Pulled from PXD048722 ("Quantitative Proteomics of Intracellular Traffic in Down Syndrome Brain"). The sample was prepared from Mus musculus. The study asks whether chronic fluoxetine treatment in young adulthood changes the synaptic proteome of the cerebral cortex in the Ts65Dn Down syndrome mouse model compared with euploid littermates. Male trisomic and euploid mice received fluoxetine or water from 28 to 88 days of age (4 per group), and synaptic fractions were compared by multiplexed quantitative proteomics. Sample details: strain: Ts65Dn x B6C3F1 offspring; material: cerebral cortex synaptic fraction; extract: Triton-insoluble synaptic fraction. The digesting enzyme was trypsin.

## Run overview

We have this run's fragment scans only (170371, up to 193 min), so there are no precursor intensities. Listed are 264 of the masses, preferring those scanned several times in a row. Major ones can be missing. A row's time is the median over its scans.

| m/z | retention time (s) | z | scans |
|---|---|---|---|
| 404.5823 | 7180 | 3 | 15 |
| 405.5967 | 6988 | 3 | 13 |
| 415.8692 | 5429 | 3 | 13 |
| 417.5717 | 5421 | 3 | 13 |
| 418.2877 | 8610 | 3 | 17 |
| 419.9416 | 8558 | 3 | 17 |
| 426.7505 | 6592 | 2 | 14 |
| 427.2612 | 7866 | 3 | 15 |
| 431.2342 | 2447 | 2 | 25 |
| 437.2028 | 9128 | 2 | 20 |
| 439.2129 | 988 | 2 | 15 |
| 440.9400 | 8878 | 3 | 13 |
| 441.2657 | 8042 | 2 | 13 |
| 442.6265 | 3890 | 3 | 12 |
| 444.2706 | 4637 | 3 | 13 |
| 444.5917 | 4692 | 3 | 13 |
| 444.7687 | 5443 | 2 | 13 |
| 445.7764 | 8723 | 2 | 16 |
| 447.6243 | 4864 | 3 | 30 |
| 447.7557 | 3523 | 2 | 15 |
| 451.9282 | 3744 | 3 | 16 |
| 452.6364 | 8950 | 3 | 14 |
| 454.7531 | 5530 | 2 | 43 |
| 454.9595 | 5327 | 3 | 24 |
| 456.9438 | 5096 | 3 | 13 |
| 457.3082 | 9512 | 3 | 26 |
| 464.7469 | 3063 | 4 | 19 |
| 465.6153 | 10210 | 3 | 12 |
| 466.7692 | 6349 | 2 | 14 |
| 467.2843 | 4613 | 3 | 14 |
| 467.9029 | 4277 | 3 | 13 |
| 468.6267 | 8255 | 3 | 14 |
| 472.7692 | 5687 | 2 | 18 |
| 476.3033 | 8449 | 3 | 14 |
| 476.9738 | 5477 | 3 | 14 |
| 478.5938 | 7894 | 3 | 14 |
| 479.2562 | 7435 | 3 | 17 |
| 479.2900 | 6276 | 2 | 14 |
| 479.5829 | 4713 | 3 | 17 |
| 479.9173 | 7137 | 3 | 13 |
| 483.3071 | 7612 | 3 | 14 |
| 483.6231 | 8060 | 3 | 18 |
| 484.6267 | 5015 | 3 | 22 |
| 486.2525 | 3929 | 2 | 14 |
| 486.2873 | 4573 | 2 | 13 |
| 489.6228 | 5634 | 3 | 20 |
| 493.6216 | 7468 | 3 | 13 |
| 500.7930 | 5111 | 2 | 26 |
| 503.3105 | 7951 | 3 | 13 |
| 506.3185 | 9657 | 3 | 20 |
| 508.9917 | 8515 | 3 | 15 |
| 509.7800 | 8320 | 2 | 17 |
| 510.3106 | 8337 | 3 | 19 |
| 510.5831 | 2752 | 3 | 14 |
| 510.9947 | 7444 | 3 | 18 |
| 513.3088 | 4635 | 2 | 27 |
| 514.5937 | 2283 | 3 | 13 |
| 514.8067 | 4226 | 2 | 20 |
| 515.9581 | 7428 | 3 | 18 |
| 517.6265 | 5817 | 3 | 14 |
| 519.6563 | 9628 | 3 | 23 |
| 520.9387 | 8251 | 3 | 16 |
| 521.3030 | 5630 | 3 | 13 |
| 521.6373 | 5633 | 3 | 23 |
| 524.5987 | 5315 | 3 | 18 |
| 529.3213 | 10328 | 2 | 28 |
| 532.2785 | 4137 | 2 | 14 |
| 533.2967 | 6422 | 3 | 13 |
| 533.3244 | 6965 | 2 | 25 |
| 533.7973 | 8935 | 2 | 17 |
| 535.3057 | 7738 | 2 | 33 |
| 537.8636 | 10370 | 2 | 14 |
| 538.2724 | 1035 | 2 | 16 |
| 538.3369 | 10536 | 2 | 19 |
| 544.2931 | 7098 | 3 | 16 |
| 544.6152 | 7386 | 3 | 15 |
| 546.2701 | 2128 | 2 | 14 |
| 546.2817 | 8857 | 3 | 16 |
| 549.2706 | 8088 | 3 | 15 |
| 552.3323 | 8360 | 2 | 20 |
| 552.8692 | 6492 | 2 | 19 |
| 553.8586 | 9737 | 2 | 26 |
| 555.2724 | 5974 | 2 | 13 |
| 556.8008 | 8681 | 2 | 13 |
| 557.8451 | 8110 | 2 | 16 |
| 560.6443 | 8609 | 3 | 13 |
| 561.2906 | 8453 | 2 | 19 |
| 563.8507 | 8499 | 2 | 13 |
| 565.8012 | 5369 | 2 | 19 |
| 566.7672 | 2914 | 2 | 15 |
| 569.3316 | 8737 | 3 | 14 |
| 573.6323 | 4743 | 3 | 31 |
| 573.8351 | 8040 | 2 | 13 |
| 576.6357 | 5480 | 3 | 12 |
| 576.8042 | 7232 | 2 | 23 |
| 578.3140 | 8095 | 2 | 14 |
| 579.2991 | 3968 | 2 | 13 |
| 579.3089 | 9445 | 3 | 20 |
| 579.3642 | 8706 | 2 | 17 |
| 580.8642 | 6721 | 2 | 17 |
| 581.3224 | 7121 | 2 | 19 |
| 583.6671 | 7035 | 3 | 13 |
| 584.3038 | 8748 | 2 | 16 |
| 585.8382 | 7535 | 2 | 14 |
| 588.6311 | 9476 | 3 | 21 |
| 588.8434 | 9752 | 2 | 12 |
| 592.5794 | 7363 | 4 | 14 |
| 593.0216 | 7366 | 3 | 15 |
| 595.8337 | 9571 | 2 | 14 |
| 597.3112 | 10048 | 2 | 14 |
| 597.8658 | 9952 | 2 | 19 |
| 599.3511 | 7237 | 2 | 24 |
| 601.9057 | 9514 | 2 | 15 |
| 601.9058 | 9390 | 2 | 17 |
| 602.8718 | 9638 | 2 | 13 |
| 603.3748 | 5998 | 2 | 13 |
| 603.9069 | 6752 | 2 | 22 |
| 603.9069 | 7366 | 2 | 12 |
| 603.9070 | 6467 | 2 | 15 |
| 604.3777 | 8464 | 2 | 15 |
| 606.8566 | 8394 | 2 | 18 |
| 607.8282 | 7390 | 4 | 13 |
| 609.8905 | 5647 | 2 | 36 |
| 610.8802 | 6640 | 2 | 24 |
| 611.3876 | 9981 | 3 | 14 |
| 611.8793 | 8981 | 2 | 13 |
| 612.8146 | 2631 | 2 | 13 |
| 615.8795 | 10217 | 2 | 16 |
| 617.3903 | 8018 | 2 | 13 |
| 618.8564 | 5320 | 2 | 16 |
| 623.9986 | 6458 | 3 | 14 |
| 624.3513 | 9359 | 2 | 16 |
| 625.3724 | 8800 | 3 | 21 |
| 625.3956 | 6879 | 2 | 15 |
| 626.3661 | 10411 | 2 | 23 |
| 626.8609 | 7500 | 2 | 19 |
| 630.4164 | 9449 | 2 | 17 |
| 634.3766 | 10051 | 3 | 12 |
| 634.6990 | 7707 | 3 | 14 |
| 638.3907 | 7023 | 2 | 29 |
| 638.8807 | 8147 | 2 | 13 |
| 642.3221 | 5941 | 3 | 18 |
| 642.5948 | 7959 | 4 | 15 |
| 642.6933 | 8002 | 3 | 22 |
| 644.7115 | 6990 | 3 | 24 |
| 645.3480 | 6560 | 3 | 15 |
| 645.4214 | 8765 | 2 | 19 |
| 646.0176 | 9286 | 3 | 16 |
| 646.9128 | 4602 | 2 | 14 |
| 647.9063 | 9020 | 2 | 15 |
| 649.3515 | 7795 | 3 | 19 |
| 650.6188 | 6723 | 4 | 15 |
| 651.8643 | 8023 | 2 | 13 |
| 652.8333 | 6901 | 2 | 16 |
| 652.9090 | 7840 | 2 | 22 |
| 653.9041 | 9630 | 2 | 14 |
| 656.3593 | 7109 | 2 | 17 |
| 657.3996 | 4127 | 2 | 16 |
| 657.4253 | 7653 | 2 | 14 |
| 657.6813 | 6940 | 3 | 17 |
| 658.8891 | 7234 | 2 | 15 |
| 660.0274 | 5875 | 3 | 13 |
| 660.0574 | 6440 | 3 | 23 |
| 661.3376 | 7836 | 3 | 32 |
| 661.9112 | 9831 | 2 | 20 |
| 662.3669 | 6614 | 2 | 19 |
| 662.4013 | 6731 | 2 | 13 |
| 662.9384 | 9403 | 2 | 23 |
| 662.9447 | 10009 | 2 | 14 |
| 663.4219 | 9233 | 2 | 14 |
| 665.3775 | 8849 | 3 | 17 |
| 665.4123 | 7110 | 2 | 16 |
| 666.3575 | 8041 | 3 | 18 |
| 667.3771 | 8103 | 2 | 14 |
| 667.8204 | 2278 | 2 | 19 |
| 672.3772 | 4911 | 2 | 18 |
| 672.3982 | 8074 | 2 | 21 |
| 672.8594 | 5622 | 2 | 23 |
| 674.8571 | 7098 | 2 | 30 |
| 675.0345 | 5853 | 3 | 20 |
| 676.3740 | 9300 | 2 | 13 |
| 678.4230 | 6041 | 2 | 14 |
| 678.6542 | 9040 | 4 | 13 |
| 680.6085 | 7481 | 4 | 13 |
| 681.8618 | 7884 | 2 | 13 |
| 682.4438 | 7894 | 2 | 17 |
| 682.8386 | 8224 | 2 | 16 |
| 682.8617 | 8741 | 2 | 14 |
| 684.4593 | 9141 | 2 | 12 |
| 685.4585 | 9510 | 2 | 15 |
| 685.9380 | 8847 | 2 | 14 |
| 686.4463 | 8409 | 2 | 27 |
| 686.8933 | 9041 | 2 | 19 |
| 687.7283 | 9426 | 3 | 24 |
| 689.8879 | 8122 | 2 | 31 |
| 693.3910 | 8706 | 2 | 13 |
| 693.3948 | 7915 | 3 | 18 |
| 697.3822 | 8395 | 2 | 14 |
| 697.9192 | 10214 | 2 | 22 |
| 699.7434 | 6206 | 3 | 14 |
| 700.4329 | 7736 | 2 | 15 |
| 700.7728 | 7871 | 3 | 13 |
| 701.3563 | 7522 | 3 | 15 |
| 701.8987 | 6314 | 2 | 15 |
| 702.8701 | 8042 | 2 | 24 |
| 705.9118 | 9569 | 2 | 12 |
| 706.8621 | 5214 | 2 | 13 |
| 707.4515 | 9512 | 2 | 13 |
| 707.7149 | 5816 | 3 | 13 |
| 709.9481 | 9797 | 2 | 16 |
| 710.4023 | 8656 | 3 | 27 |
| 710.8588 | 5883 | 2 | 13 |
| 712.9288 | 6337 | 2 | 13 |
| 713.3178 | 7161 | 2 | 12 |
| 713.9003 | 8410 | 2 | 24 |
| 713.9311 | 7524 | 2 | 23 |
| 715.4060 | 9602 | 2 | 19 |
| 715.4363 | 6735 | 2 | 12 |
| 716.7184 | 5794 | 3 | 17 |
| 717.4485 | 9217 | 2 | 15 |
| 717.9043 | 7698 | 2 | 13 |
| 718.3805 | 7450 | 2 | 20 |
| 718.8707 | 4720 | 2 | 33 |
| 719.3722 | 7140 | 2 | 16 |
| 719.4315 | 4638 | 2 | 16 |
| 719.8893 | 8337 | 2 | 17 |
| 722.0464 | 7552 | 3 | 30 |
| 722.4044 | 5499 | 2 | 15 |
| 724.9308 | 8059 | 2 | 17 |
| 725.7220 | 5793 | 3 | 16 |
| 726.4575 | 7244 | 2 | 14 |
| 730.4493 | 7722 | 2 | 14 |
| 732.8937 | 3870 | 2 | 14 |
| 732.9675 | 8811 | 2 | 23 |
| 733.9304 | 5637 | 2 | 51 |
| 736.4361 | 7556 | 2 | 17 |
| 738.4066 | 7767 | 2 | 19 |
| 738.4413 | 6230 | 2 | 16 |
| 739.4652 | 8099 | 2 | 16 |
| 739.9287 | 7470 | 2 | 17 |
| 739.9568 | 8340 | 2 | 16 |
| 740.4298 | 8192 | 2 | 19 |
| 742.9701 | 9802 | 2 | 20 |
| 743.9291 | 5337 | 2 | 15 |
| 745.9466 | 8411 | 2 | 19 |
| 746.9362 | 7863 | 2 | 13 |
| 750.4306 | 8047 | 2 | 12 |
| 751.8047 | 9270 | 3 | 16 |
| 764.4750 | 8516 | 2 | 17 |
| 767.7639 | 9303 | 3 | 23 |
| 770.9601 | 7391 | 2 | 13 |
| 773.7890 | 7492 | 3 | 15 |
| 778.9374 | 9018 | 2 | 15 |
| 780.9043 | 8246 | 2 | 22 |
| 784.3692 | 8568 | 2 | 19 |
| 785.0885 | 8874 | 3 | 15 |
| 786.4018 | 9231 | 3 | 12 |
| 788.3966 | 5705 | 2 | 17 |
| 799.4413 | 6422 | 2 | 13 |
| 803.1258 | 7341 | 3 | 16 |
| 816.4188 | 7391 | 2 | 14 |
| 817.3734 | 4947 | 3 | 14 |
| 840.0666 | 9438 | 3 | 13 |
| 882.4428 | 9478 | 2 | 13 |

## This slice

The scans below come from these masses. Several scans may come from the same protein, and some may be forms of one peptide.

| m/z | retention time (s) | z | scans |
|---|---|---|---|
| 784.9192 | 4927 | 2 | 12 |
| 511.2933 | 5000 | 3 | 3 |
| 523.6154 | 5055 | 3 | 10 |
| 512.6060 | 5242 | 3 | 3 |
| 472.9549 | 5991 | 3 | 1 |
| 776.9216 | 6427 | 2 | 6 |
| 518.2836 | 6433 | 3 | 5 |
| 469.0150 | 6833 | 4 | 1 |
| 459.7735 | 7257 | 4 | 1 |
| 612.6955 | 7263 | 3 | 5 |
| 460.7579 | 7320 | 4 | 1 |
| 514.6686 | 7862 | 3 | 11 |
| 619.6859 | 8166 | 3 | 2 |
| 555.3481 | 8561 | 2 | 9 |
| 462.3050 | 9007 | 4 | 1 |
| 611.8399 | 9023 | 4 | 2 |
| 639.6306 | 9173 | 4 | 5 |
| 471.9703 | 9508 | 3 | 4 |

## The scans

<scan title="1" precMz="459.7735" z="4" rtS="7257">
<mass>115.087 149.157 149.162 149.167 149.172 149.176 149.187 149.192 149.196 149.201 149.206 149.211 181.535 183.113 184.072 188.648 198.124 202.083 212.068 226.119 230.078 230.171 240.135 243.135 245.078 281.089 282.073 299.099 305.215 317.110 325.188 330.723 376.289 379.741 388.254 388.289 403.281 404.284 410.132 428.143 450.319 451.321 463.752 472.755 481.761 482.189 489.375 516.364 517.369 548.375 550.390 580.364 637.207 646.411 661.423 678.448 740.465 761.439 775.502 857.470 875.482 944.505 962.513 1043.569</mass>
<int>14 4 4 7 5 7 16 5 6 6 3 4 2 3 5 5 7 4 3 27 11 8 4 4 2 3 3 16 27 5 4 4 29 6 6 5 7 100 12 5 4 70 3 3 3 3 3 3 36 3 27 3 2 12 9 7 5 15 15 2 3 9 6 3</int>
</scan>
Plausible peptides:
1. [TMTpro]-VLEDNSVPQVK[TMTpro]: 99%
Fragment ions: internal NS-H2O = 184.072, internal PQ-CO = 198.124, internal NS = 202.083, internal PQ = 226.119, internal DN = 230.078, internal LE = 243.135, internal ED = 245.078, internal DNS-H2O = 299.099, cleaved tag = 305.215, internal DNS = 317.110, internal VPQ = 325.188, a(1) = 376.289, y(4)-NH3^2 = 379.741, y(4)^2 = 388.254, b(1) = 404.284, y(1) = 451.321, a(2) = 489.375, b(2) = 517.369, y(2) = 550.390, b(3) = 646.411, y(3)-NH3 = 661.423, y(3) = 678.448, b(4) = 761.439, y(4) = 775.502, b(5)-H2O = 857.470, b(5) = 875.482, b(6)-H2O = 944.505, b(6) = 962.513, b(7)-H2O = 1043.569

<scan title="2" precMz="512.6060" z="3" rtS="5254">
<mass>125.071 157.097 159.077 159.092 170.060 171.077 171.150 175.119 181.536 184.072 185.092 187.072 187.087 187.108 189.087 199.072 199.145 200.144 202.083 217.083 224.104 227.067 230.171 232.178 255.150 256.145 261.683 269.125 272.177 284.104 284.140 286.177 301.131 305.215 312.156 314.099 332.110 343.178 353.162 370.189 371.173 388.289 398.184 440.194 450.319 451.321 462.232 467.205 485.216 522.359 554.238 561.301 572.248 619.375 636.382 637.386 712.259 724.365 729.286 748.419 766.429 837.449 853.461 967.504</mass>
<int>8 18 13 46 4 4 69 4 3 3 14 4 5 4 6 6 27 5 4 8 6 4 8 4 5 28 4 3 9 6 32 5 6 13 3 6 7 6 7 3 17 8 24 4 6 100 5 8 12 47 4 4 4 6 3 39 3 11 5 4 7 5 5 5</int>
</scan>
Plausible peptides:
1. VVSPWNSEDAK[TMTpro]: 99%
Fragment ions: internal SP-CO = 157.097, internal DA-CO = 159.077, immonium W = 159.092, a(2) = 171.150, internal NS-H2O = 184.072, internal SP = 185.092, internal DA = 187.072, internal VS = 187.108, internal SE-CO = 189.087, internal SE-H2O = 199.072, b(2) = 199.145, internal NS = 202.083, internal SE = 217.083, internal PW-CO = 256.145, y(2)^2 = 261.683, internal PW = 284.140, b(3) = 286.177, internal WN = 301.131, cleaved tag = 305.215, internal SED-H2O = 314.099, internal SED = 332.110, internal SPW-H2O = 353.162, internal SPW = 371.173, internal PWN = 398.184, y(1) = 451.321, internal SPWN = 485.216, y(2) = 522.359, y(3)-H2O = 619.375, y(3) = 637.386, internal PWNSED = 729.286, y(4)-H2O = 748.419, y(4) = 766.429, y(5) = 853.461, y(6) = 967.504

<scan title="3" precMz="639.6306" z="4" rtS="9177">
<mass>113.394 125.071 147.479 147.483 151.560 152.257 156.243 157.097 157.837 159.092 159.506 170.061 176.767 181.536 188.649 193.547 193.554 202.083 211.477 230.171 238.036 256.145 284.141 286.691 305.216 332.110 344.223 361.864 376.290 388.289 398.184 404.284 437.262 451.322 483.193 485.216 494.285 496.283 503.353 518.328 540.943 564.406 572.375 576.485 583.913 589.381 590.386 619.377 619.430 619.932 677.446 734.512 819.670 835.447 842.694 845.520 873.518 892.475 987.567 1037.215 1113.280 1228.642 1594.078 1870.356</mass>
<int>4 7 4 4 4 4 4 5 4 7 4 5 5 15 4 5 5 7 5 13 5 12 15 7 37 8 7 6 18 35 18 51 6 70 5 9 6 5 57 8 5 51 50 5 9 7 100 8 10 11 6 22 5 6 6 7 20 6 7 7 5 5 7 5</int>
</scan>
Plausible peptides:
1. [TMTpro]-VVSPWNSEDAK[TMTpro]GLIK[TMTpro]: 99%
Fragment ions: immonium W = 159.092, internal NS = 202.083, internal PW-CO = 256.145, internal PW = 284.141, cleaved tag = 305.216, internal SED = 332.110, a(1) = 376.290, internal PWN = 398.184, b(1) = 404.284, y(1) = 451.322, internal SPWN = 485.216, b(2) = 503.353, y(2) = 564.406, b(3)-H2O = 572.375, y(5)^2 = 583.913, b(3) = 590.386, internal DAK[TMTpro] = 619.377, y(6)^2 = 619.430, y(6)^2 13C = 619.932, y(4) = 734.512, a(5) = 845.520, b(5) = 873.518, b(6) = 987.567

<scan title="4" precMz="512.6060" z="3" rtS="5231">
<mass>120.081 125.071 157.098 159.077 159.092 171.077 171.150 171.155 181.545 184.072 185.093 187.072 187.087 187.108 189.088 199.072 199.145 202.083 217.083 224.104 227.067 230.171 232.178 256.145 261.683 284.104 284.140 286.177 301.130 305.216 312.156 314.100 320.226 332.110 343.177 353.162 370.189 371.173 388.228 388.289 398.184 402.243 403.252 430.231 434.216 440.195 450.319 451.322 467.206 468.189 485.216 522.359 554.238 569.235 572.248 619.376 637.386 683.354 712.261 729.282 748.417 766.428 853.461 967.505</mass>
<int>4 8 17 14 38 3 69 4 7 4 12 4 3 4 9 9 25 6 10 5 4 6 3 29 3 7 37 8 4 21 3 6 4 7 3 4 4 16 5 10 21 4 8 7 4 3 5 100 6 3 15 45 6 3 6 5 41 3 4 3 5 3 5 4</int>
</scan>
The same precursor as scan 2 and at about the same time. Shared peaks include scan 2's b(3), y(1), y(2), y(2)^2, y(3), y(4), y(5) and y(6).
Plausible peptides:
1. VVSPWNSEDAK[TMTpro]: 99%
Fragment ions: internal SP-CO = 157.098, internal DA-CO = 159.077, immonium W = 159.092, a(2) = 171.150, internal NS-H2O = 184.072, internal SP = 185.093, internal DA = 187.072, internal VS = 187.108, internal SE-CO = 189.088, internal SE-H2O = 199.072, b(2) = 199.145, internal NS = 202.083, internal SE = 217.083, internal PW-CO = 256.145, y(2)^2 = 261.683, internal PW = 284.140, b(3) = 286.177, internal WN = 301.130, cleaved tag = 305.216, internal SED-H2O = 314.100, internal SED = 332.110, internal SPW-H2O = 353.162, internal SPW = 371.173, internal PWN = 398.184, y(1) = 451.322, internal SPWN = 485.216, y(2) = 522.359, y(3)-H2O = 619.376, y(3) = 637.386, b(6) = 683.354, internal PWNSED = 729.282, y(4)-H2O = 748.417, y(4) = 766.428, y(5) = 853.461, y(6) = 967.505

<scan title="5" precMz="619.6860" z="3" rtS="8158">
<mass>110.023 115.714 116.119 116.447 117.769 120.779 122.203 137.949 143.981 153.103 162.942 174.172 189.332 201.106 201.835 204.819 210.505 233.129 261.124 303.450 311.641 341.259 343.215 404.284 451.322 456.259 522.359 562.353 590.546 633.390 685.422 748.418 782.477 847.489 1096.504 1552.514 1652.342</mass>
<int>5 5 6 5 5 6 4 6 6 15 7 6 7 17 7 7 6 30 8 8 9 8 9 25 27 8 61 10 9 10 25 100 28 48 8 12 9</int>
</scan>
Plausible peptides:
1. [TMTpro]-VTGADVPMPYAK[TMTpro]: 99%
Fragment ions: internal PY-CO = 233.129, internal PY = 261.124, y(3)^2 = 343.215, b(1) = 404.284, y(1) = 451.322, y(2) = 522.359, b(3) = 562.353, b(4) = 633.390, y(3) = 685.422, b(5) = 748.418, y(4) = 782.477, b(6) = 847.489

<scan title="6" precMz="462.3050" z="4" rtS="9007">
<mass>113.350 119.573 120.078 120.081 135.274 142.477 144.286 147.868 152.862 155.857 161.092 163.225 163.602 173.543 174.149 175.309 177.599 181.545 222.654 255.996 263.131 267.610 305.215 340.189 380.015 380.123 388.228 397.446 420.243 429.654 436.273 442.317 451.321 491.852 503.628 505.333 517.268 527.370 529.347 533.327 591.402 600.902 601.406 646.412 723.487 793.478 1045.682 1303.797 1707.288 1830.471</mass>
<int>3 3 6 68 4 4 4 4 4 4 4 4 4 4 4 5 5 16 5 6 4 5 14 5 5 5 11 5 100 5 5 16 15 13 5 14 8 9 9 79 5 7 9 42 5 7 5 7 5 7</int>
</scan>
Plausible peptides:
1. [TMTpro]-DIIFAVK[TMTpro]K[TMTpro]: 99%
Fragment ions: immonium F = 120.081, cleaved tag = 305.215, b(1) = 420.243, y(2)^2 = 442.317, y(1) = 451.321, y(3)^2 = 491.852, a(2) = 505.333, y(4)^2 = 527.370, b(2) = 533.327, y(5)^2 = 600.902, y(5)^2 13C = 601.406, b(3) = 646.412, b(4) = 793.478

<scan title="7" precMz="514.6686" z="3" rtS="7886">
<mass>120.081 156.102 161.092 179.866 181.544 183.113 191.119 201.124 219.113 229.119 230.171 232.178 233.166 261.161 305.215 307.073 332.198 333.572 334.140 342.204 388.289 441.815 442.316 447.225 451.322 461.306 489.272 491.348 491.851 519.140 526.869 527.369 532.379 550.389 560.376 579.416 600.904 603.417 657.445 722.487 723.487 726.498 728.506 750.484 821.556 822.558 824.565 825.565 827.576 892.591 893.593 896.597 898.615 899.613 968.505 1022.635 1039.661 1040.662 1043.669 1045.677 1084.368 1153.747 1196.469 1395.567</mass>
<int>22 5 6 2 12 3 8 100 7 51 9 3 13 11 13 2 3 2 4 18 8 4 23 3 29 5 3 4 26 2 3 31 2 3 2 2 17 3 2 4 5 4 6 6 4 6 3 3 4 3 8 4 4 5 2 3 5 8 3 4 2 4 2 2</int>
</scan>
Relative to scan 6, the neutral mass is about 304.21 Da lighter. Recurring here: scan 6's y(1), y(2)^2, y(3)^2, y(4)^2 and y(5)^2. Shifted by that mass: scan 6's b(2) to 229.119, b(3) to 342.204, b(4) to 489.272.
Plausible peptides:
1. DIIFAVK[TMTpro]K[TMTpro]: 99%
Fragment ions: immonium F = 120.081, internal FA-CO = 191.119, a(2) = 201.124, internal FA = 219.113, b(2) = 229.119, internal IF-CO = 233.166, internal IF = 261.161, cleaved tag = 305.215, internal IFA = 332.198, b(3) = 342.204, y(2)^2 = 442.316, y(1) = 451.322, b(4) = 489.272, y(3)^2 = 491.851, y(4)^2 = 527.369, internal VK[TMTpro] = 532.379, y(5)^2 = 600.904, internal AVK[TMTpro] = 603.417, y(6)^2 = 657.445, internal FAVK[TMTpro] = 750.484

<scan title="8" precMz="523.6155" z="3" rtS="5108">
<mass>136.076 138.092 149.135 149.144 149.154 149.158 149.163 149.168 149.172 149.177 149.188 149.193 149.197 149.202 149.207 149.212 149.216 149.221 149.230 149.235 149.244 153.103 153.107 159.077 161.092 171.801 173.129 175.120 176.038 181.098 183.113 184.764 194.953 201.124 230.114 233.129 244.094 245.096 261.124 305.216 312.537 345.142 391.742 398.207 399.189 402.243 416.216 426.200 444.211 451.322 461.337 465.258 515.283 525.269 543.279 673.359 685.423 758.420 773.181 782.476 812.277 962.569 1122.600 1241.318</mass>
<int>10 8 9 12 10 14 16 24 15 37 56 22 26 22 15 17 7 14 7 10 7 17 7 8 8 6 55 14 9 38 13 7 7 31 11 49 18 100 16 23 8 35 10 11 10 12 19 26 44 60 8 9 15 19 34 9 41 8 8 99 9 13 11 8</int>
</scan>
Relative to scan 5, this peptide measures about 288.21 Da lighter. Recurring here: that scan's y(1), y(3) and y(4).
Plausible peptides:
1. VTGADVPM[Oxidation]PYAK[TMTpro]: 99%
Fragment ions: immonium Y = 136.076, a(2) = 173.129, b(2)-H2O = 183.113, b(2) = 201.124, internal TGA = 230.114, internal GAD = 244.094, cleaved tag = 305.216, internal TGAD = 345.142, y(4)^2 = 391.742, a(5) = 416.216, b(5)-H2O = 426.200, b(5) = 444.211, y(1) = 451.322, y(5)^2 = 465.258, a(6) = 515.283, b(6)-H2O = 525.269, b(6) = 543.279, y(3) = 685.423, y(4) = 782.476, y(6)-CH4SO = 962.569

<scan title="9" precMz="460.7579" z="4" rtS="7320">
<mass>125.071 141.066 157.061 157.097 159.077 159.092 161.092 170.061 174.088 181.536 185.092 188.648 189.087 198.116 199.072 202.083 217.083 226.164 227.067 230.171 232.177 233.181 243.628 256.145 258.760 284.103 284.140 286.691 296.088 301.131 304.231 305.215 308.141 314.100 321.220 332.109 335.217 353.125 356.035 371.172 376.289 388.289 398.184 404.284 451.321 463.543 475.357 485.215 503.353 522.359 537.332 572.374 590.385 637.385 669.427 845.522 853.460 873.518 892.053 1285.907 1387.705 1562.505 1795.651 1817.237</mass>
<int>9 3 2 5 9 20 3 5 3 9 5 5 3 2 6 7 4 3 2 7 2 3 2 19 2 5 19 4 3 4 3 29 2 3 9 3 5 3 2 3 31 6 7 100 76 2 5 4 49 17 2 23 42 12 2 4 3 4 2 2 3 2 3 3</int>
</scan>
Against scan 2, the neutral mass is about 304.21 Da heavier. Shared peaks include scan 2's y(1), y(2), y(3) and y(5). Moved by the same mass: scan 2's b(2) to 503.353, b(3) to 590.385.
Plausible peptides:
1. [TMTpro]-VVSPWNSEDAK[TMTpro]: 99%
Fragment ions: internal SP-CO = 157.097, immonium W = 159.092, internal NS-CO = 174.088, internal SP = 185.092, internal SE-CO = 189.087, internal SE-H2O = 199.072, internal NS = 202.083, internal SE = 217.083, y(1)^2 = 226.164, internal PW-CO = 256.145, internal PW = 284.140, internal WN = 301.131, cleaved tag = 305.215, internal SED-H2O = 314.100, internal SED = 332.109, internal SPW = 371.172, a(1) = 376.289, internal PWN = 398.184, b(1) = 404.284, y(1) = 451.321, a(2) = 475.357, internal SPWN = 485.215, b(2) = 503.353, y(2) = 522.359, b(3)-H2O = 572.374, b(3) = 590.385, y(3) = 637.385, b(4)-H2O = 669.427, a(5) = 845.522, y(5) = 853.460, b(5) = 873.518

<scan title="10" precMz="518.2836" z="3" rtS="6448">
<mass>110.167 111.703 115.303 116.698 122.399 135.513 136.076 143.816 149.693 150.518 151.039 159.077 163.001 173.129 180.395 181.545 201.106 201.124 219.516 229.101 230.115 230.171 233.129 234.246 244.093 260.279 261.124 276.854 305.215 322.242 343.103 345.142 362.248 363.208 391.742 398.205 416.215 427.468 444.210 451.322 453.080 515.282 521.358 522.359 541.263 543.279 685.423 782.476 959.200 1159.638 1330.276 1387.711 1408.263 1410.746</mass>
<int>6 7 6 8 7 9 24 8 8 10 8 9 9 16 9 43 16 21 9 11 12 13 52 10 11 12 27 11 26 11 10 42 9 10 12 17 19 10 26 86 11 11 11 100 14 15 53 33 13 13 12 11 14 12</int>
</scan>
Against scan 5, this peptide measures about 304.21 Da lighter. Shared peaks include scan 5's y(1), y(2), y(3) and y(4). Moved by the same mass: scan 5's b(5) to 444.210, b(6) to 543.279.
Plausible peptides:
1. VTGADVPMPYAK[TMTpro]: 99%
Fragment ions: immonium Y = 136.076, a(2) = 173.129, b(2) = 201.124, internal TGA = 230.115, internal GAD = 244.093, cleaved tag = 305.215, internal TGAD = 345.142, y(4)^2 = 391.742, a(5) = 416.215, b(5) = 444.210, y(1) = 451.322, a(6) = 515.282, y(2) = 522.359, b(6) = 543.279, y(3) = 685.423, y(4) = 782.476

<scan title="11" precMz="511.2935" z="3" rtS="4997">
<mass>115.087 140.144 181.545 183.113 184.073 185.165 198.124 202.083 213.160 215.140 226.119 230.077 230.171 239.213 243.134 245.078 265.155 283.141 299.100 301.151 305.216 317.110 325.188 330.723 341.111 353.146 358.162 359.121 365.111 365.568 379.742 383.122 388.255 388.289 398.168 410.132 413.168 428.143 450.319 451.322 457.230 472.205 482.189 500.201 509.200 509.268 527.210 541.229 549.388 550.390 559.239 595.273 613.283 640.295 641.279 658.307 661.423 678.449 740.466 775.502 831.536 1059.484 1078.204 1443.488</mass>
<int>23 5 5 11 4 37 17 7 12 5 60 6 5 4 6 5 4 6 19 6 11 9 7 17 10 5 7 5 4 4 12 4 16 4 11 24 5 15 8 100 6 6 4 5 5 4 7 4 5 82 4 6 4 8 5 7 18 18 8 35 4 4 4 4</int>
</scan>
Compared with scan 1, the neutral mass is about 304.21 Da lighter. Recurring here: scan 1's y(1), y(2), y(3), y(4) and y(4)^2. Shifted by that mass: scan 1's b(2) to 213.160, b(4) to 457.230, b(6) to 658.307.
Plausible peptides:
1. VLEDNSVPQVK[TMTpro]: 99%
Fragment ions: internal NS-H2O = 184.073, a(2) = 185.165, internal PQ-CO = 198.124, internal NS = 202.083, b(2) = 213.160, internal LE-CO = 215.140, internal PQ = 226.119, internal DN = 230.077, internal LE = 243.134, internal ED = 245.078, internal NSV-H2O = 283.141, internal DNS-H2O = 299.100, internal NSV = 301.151, cleaved tag = 305.216, internal DNS = 317.110, internal VPQ = 325.188, internal EDN-H2O = 341.111, internal LED = 358.162, internal EDN = 359.121, y(4)-NH3^2 = 379.742, y(4)^2 = 388.255, y(1) = 451.322, b(4) = 457.230, internal LEDN = 472.205, y(2) = 550.390, b(6)-H2O = 640.295, b(6)-NH3 = 641.279, b(6) = 658.307, y(3)-NH3 = 661.423, y(3) = 678.449, y(4) = 775.502

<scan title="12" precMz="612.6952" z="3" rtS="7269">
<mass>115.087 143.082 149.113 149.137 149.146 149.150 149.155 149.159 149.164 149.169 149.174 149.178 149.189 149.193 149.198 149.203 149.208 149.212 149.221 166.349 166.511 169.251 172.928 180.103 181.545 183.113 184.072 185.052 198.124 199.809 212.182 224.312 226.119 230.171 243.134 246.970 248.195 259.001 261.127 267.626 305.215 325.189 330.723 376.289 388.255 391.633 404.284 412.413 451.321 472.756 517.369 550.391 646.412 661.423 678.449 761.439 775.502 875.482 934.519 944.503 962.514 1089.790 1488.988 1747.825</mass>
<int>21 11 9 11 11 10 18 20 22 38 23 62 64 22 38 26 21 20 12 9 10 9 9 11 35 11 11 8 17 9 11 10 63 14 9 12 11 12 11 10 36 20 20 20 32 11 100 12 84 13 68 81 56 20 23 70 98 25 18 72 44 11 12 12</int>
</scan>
The same neutral mass as scan 1, in a different charge state and at about the same time. Shared peaks include that scan's b(4), b(5), b(6), y(1), y(2), y(3), y(4) and y(4)^2.
Plausible peptides:
1. [TMTpro]-VLEDNSVPQVK[TMTpro]: 99%
Fragment ions: internal PQ-CO = 198.124, internal PQ = 226.119, internal LE = 243.134, cleaved tag = 305.215, internal VPQ = 325.189, a(1) = 376.289, y(4)^2 = 388.255, b(1) = 404.284, y(1) = 451.321, b(2) = 517.369, y(2) = 550.391, b(3) = 646.412, y(3)-NH3 = 661.423, y(3) = 678.449, b(4) = 761.439, y(4) = 775.502, b(5) = 875.482, a(6) = 934.519, b(6)-H2O = 944.503, b(6) = 962.514

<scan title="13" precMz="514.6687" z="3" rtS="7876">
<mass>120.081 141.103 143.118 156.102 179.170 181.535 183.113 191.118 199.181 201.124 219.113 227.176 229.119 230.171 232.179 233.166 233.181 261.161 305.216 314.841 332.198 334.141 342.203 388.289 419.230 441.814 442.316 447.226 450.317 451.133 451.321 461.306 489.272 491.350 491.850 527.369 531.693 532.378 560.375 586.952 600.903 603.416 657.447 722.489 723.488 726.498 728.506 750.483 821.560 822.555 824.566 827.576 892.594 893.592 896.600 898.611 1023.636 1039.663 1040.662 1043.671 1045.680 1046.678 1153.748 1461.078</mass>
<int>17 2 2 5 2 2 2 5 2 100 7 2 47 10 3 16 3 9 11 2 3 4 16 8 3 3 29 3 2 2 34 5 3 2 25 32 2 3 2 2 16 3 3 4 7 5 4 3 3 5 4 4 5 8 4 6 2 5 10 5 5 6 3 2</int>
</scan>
The same precursor as scan 7 and at about the same time. Shared peaks include that scan's b(3), b(4), y(1), y(2)^2, y(3)^2, y(4)^2, y(5)^2 and y(6)^2.
Plausible peptides:
1. DIIFAVK[TMTpro]K[TMTpro]: 99%
Fragment ions: immonium F = 120.081, internal FA-CO = 191.118, internal II-CO = 199.181, a(2) = 201.124, internal FA = 219.113, internal II = 227.176, b(2) = 229.119, internal IF-CO = 233.166, internal IF = 261.161, cleaved tag = 305.216, internal IFA = 332.198, b(3) = 342.203, y(2)^2 = 442.316, y(1) = 451.321, b(4) = 489.272, y(3)^2 = 491.850, y(4)^2 = 527.369, internal VK[TMTpro] = 532.378, y(5)^2 = 600.903, internal AVK[TMTpro] = 603.416, y(6)^2 = 657.447, internal FAVK[TMTpro] = 750.483

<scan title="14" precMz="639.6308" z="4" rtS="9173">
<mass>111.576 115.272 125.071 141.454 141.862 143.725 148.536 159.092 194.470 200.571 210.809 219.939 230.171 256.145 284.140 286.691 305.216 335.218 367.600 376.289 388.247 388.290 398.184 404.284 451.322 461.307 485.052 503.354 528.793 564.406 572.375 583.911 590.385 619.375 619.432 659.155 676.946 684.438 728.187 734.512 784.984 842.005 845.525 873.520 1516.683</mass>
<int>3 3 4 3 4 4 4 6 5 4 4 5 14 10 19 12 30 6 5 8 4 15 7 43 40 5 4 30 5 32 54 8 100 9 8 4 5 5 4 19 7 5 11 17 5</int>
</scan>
Same precursor as scan 3 and at about the same time. Recurring here: that scan's b(2), b(3), b(5), y(1), y(2), y(4), y(5)^2 and y(6)^2.
Plausible peptides:
1. [TMTpro]-VVSPWNSEDAK[TMTpro]GLIK[TMTpro]: 99%
Fragment ions: immonium W = 159.092, internal PW-CO = 256.145, internal PW = 284.140, cleaved tag = 305.216, a(1) = 376.289, internal PWN = 398.184, b(1) = 404.284, y(1) = 451.322, b(2) = 503.354, y(2) = 564.406, b(3)-H2O = 572.375, y(5)^2 = 583.911, b(3) = 590.385, internal DAK[TMTpro] = 619.375, y(6)^2 = 619.432, y(7)^2 = 676.946, y(4) = 734.512, y(9)^2 = 784.984, y(10)^2 = 842.005, a(5) = 845.525, b(5) = 873.520

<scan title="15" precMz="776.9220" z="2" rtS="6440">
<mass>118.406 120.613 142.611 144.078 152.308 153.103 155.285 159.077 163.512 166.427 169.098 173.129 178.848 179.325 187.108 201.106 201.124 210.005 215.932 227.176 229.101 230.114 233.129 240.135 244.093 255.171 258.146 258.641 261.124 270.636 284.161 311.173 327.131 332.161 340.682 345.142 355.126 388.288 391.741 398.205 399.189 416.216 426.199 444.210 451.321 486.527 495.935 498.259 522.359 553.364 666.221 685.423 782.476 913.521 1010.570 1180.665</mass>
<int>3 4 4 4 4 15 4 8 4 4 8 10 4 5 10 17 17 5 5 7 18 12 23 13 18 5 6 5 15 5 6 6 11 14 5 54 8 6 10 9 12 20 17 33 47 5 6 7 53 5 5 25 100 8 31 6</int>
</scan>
Same neutral mass as scan 10, at another charge and at about the same time. Recurring here: that scan's b(2), b(5), y(1), y(2), y(3) and y(4).
Plausible peptides:
1. VTGADVPMPYAK[TMTpro]: 99%
Fragment ions: internal TG = 159.077, a(2) = 173.129, internal PM-CO = 201.106, b(2) = 201.124, internal PM = 229.101, internal TGA = 230.114, internal PY-CO = 233.129, b(3)-H2O = 240.135, internal GAD = 244.093, b(3) = 258.146, internal PY = 261.124, b(4)-H2O = 311.173, internal PYA = 332.161, internal TGAD = 345.142, a(5) = 416.216, b(5)-H2O = 426.199, b(5) = 444.210, y(1) = 451.321, y(2) = 522.359, y(3) = 685.423, y(4) = 782.476, y(5) = 913.521, y(6) = 1010.570

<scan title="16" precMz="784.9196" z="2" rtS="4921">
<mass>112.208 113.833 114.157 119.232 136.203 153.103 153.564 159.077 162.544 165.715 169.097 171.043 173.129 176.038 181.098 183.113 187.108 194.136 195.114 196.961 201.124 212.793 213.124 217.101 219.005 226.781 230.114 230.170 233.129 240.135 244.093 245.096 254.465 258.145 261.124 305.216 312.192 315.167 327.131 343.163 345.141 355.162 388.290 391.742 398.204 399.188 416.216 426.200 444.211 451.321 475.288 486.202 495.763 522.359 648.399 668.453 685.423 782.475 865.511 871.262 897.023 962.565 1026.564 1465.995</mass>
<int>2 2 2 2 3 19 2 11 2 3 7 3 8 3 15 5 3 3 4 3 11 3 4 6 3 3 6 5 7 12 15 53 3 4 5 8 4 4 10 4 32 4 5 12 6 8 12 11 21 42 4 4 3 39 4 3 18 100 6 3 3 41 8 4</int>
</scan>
The same neutral mass as scan 8, in a different charge state, but 3 min earlier. Recurring here: scan 8's b(2), b(5), y(1), y(3) and y(4).
Plausible peptides:
1. VTGADVPM[Oxidation]PYAK[TMTpro]: 98%
Fragment ions: internal TG = 159.077, a(2) = 173.129, b(2)-H2O = 183.113, b(2) = 201.124, internal PM[Oxidation]-CO = 217.101, internal TGA = 230.114, internal PY-CO = 233.129, b(3)-H2O = 240.135, internal GAD = 244.093, internal PM[Oxidation] = 245.096, b(3) = 258.145, internal PY = 261.124, cleaved tag = 305.216, internal GADV = 343.163, internal TGAD = 345.141, a(5) = 416.216, b(5)-H2O = 426.200, b(5) = 444.211, y(1) = 451.321, y(2) = 522.359, y(3) = 685.423, y(4) = 782.475, y(5)-CH4SO = 865.511, y(6)-CH4SO = 962.565, y(6) = 1026.564

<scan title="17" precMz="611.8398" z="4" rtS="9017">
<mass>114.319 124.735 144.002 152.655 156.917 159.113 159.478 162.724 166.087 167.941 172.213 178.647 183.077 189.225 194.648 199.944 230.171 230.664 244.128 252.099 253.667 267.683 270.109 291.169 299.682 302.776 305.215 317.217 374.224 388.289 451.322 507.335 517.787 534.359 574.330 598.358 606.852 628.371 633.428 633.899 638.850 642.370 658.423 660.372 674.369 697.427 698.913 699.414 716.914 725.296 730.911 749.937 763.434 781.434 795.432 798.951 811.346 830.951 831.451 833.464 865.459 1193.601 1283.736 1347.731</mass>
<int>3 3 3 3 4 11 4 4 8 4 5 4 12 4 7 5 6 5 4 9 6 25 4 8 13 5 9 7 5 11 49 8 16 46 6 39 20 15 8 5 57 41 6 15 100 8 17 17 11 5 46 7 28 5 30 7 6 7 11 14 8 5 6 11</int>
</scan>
Plausible peptides:
1. [TMTpro]-TIRPM[Oxidation]DIEAIEASVM[Oxidation]K[TMTpro]: 99%
Fragment ions: y(2)-CH4SO^2 = 267.683, y(2)-NH3^2 = 291.169, y(2)^2 = 299.682, cleaved tag = 305.215, y(1) = 451.322, b(6)^2 = 517.787, y(2)-CH4SO = 534.359, b(7)^2 = 574.330, y(2) = 598.358, y(3)-CH4SO = 633.428, b(8)^2 = 638.850, b(3)-NH3 = 658.423, b(9)^2 = 674.369, y(3) = 697.427, b(10)^2 = 730.911, b(11)^2 = 795.432, b(12)^2 = 830.951, b(12)^2 13C = 831.451, b(13)-H2O^2 = 865.459, b(9)-CH4SO = 1283.736, b(9) = 1347.731

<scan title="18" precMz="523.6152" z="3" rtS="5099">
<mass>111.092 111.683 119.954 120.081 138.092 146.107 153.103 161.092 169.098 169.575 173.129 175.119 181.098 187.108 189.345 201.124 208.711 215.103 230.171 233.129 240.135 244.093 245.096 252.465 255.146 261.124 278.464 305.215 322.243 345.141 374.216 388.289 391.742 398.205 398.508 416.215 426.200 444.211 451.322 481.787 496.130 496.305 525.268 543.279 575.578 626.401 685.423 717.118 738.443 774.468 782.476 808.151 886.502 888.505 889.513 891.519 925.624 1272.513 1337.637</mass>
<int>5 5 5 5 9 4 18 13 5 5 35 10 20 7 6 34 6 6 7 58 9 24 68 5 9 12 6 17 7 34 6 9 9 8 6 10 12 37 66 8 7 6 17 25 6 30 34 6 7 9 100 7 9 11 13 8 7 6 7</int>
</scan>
Same neutral mass as scan 16, in a different charge state, but 3 min later. Shared peaks include that scan's b(2), b(5), y(1), y(3) and y(4).
Plausible peptides:
1. VTGADVPM[Oxidation]PYAK[TMTpro]: 98%
Fragment ions: a(2) = 173.129, internal DV-CO = 187.108, b(2) = 201.124, internal DV = 215.103, internal PY-CO = 233.129, b(3)-H2O = 240.135, internal GAD = 244.093, internal PM[Oxidation] = 245.096, internal PY = 261.124, cleaved tag = 305.215, internal TGAD = 345.141, y(4)^2 = 391.742, a(5) = 416.215, b(5)-H2O = 426.200, b(5) = 444.211, y(1) = 451.322, b(6)-H2O = 525.268, b(6) = 543.279, y(3) = 685.423, y(4) = 782.476

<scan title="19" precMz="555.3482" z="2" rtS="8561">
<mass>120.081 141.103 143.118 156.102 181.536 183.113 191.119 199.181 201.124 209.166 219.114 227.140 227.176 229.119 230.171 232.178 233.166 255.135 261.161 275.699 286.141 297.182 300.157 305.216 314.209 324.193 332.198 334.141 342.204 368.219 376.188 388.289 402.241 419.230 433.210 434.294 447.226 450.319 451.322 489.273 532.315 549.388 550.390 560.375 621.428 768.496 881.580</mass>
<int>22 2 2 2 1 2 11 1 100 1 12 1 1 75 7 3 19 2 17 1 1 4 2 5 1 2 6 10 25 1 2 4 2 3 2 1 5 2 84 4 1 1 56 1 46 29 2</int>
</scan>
Relative to scan 7, this peptide measures about 432.30 Da lighter. The peaks in common include scan 7's b(2), b(3), b(4) and y(1).
Plausible peptides:
1. DIIFAVK[TMTpro]: 98%
Fragment ions: immonium F = 120.081, internal FA-CO = 191.119, internal II-CO = 199.181, a(2) = 201.124, internal FA = 219.114, internal II = 227.176, b(2) = 229.119, internal IF-CO = 233.166, internal IF = 261.161, cleaved tag = 305.216, a(3) = 314.209, b(3)-H2O = 324.193, internal IFA = 332.198, b(3) = 342.204, y(1)-NH3 = 434.294, y(1) = 451.322, b(4) = 489.273, y(2) = 550.390, y(3) = 621.428, y(4) = 768.496, y(5) = 881.580

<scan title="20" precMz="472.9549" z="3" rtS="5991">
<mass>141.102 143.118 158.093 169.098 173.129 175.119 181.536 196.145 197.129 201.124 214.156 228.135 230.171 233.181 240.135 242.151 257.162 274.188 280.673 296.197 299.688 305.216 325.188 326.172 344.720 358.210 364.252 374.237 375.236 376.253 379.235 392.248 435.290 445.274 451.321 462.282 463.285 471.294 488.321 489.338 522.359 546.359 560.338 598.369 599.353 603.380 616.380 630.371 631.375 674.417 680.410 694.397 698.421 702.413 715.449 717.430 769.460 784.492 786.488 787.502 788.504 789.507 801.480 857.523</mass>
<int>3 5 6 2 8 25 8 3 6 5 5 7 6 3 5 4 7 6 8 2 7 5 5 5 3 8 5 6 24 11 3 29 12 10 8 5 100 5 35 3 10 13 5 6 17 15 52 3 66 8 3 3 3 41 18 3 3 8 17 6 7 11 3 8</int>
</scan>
Plausible peptides:
1. [TMTpro]-SAPAAVQLTVR: 99%
Fragment ions: internal AP-CO = 141.102, y(1)-NH3 = 158.093, internal AP = 169.098, internal TV-CO = 173.129, y(1) = 175.119, internal TV = 201.124, internal QL-CO = 214.156, internal VQ = 228.135, internal APA = 240.135, internal QL = 242.151, y(2)-NH3 = 257.162, y(2) = 274.188, y(5)-H2O^2 = 299.688, cleaved tag = 305.216, y(3)-NH3 = 358.210, a(1) = 364.252, y(3) = 375.236, b(1) = 392.248, a(2) = 435.290, b(2)-H2O = 445.274, b(2) = 463.285, y(4)-NH3 = 471.294, y(4) = 488.321, b(3) = 560.338, y(5)-H2O = 598.369, y(5)-NH3 = 599.353, a(4) = 603.380, y(5) = 616.380, b(4) = 631.375, a(5) = 674.417, y(6)-NH3 = 698.421, b(5) = 702.413, y(6) = 715.449, y(7)-NH3 = 769.460, y(7) = 786.488, b(6) = 801.480, y(8) = 857.523

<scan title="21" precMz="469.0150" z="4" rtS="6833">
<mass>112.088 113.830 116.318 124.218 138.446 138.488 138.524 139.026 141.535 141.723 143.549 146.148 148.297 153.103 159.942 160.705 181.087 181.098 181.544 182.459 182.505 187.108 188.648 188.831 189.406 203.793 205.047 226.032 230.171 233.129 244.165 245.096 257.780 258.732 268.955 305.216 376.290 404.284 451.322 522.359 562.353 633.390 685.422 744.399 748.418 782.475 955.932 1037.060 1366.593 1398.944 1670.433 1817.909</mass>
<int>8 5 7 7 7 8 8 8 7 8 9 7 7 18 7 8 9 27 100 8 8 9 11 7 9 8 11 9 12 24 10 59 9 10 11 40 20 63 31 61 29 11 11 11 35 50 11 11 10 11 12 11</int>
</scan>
Relative to scan 8, this peptide measures about 304.21 Da heavier. Shared peaks include that scan's y(1), y(3) and y(4). Moved by the same mass: that scan's b(5) to 748.418.
Plausible peptides:
1. [TMTpro]-VTGADVPM[Oxidation]PYAK[TMTpro]: 99%
Fragment ions: cleaved tag = 305.216, a(1) = 376.290, b(1) = 404.284, y(1) = 451.322, y(2) = 522.359, b(3) = 562.353, b(4) = 633.390, y(3) = 685.422, b(5) = 748.418, y(4) = 782.475

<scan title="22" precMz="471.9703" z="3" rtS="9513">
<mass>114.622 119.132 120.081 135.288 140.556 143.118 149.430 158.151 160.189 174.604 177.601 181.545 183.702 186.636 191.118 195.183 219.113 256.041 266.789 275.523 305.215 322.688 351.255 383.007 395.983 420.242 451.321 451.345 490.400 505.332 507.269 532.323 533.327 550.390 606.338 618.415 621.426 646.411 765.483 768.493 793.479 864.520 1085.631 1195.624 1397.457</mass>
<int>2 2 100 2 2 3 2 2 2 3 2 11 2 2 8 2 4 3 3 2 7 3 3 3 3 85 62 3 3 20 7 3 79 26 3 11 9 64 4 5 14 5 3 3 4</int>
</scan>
Against scan 19, the neutral mass is about 304.21 Da heavier. Shared peaks include that scan's y(1), y(2), y(3) and y(4). Moved by the same mass: scan 19's b(2) to 533.327, b(3) to 646.411, b(4) to 793.479.
Plausible peptides:
1. [TMTpro]-DIIFAVK[TMTpro]: 99%
Fragment ions: immonium F = 120.081, internal FA-CO = 191.118, internal FA = 219.113, cleaved tag = 305.215, b(1) = 420.242, y(1) = 451.321, a(2) = 505.332, b(2) = 533.327, y(2) = 550.390, a(3) = 618.415, y(3) = 621.426, b(3) = 646.411, a(4) = 765.483, y(4) = 768.493, b(4) = 793.479, b(5) = 864.520

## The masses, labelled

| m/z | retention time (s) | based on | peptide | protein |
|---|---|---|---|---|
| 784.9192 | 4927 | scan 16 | VTGADVPM[Oxidation]PYAK[TMTpro] | Pdhb |
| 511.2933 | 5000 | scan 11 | VLEDNSVPQVK[TMTpro] | Pdhb |
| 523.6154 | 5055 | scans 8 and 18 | VTGADVPM[Oxidation]PYAK[TMTpro] | Pdhb |
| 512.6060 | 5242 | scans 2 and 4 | VVSPWNSEDAK[TMTpro] | Pdhb |
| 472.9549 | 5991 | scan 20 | [TMTpro]-SAPAAVQLTVR | Pdhb |
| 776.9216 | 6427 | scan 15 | VTGADVPMPYAK[TMTpro] | Pdhb |
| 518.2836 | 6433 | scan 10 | VTGADVPMPYAK[TMTpro] | Pdhb |
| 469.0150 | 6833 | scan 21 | [TMTpro]-VTGADVPM[Oxidation]PYAK[TMTpro] | Pdhb |
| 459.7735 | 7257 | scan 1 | [TMTpro]-VLEDNSVPQVK[TMTpro] | Pdhb |
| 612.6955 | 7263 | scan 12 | [TMTpro]-VLEDNSVPQVK[TMTpro] | Pdhb |
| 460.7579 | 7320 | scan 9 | [TMTpro]-VVSPWNSEDAK[TMTpro] | Pdhb |
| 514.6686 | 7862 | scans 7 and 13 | DIIFAVK[TMTpro]K[TMTpro] | Pdhb |
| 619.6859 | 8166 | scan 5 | [TMTpro]-VTGADVPMPYAK[TMTpro] | Pdhb |
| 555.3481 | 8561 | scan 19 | DIIFAVK[TMTpro] | Pdhb |
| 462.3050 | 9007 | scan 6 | [TMTpro]-DIIFAVK[TMTpro]K[TMTpro] | Pdhb |
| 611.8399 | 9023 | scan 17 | [TMTpro]-TIRPM[Oxidation]DIEAIEASVM[Oxidation]K[TMTpro] | Pdhb |
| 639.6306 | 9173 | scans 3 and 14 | [TMTpro]-VVSPWNSEDAK[TMTpro]GLIK[TMTpro] | Pdhb |
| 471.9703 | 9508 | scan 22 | [TMTpro]-DIIFAVK[TMTpro] | Pdhb |

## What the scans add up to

- Scans 1, 2, 3, 4, 5, 6, 7, 8, 9, 10, 11, 12, 13, 14, 15, 16, 17, 18, 19, 20, 21 and 22: 8 peptides of Pyruvate dehydrogenase E1 component subunit beta, mitochondrial (Pdhb, Q9D051). These scans cover residues 26-36, 174-188, 270-285 and 325-355 of its 359 residues.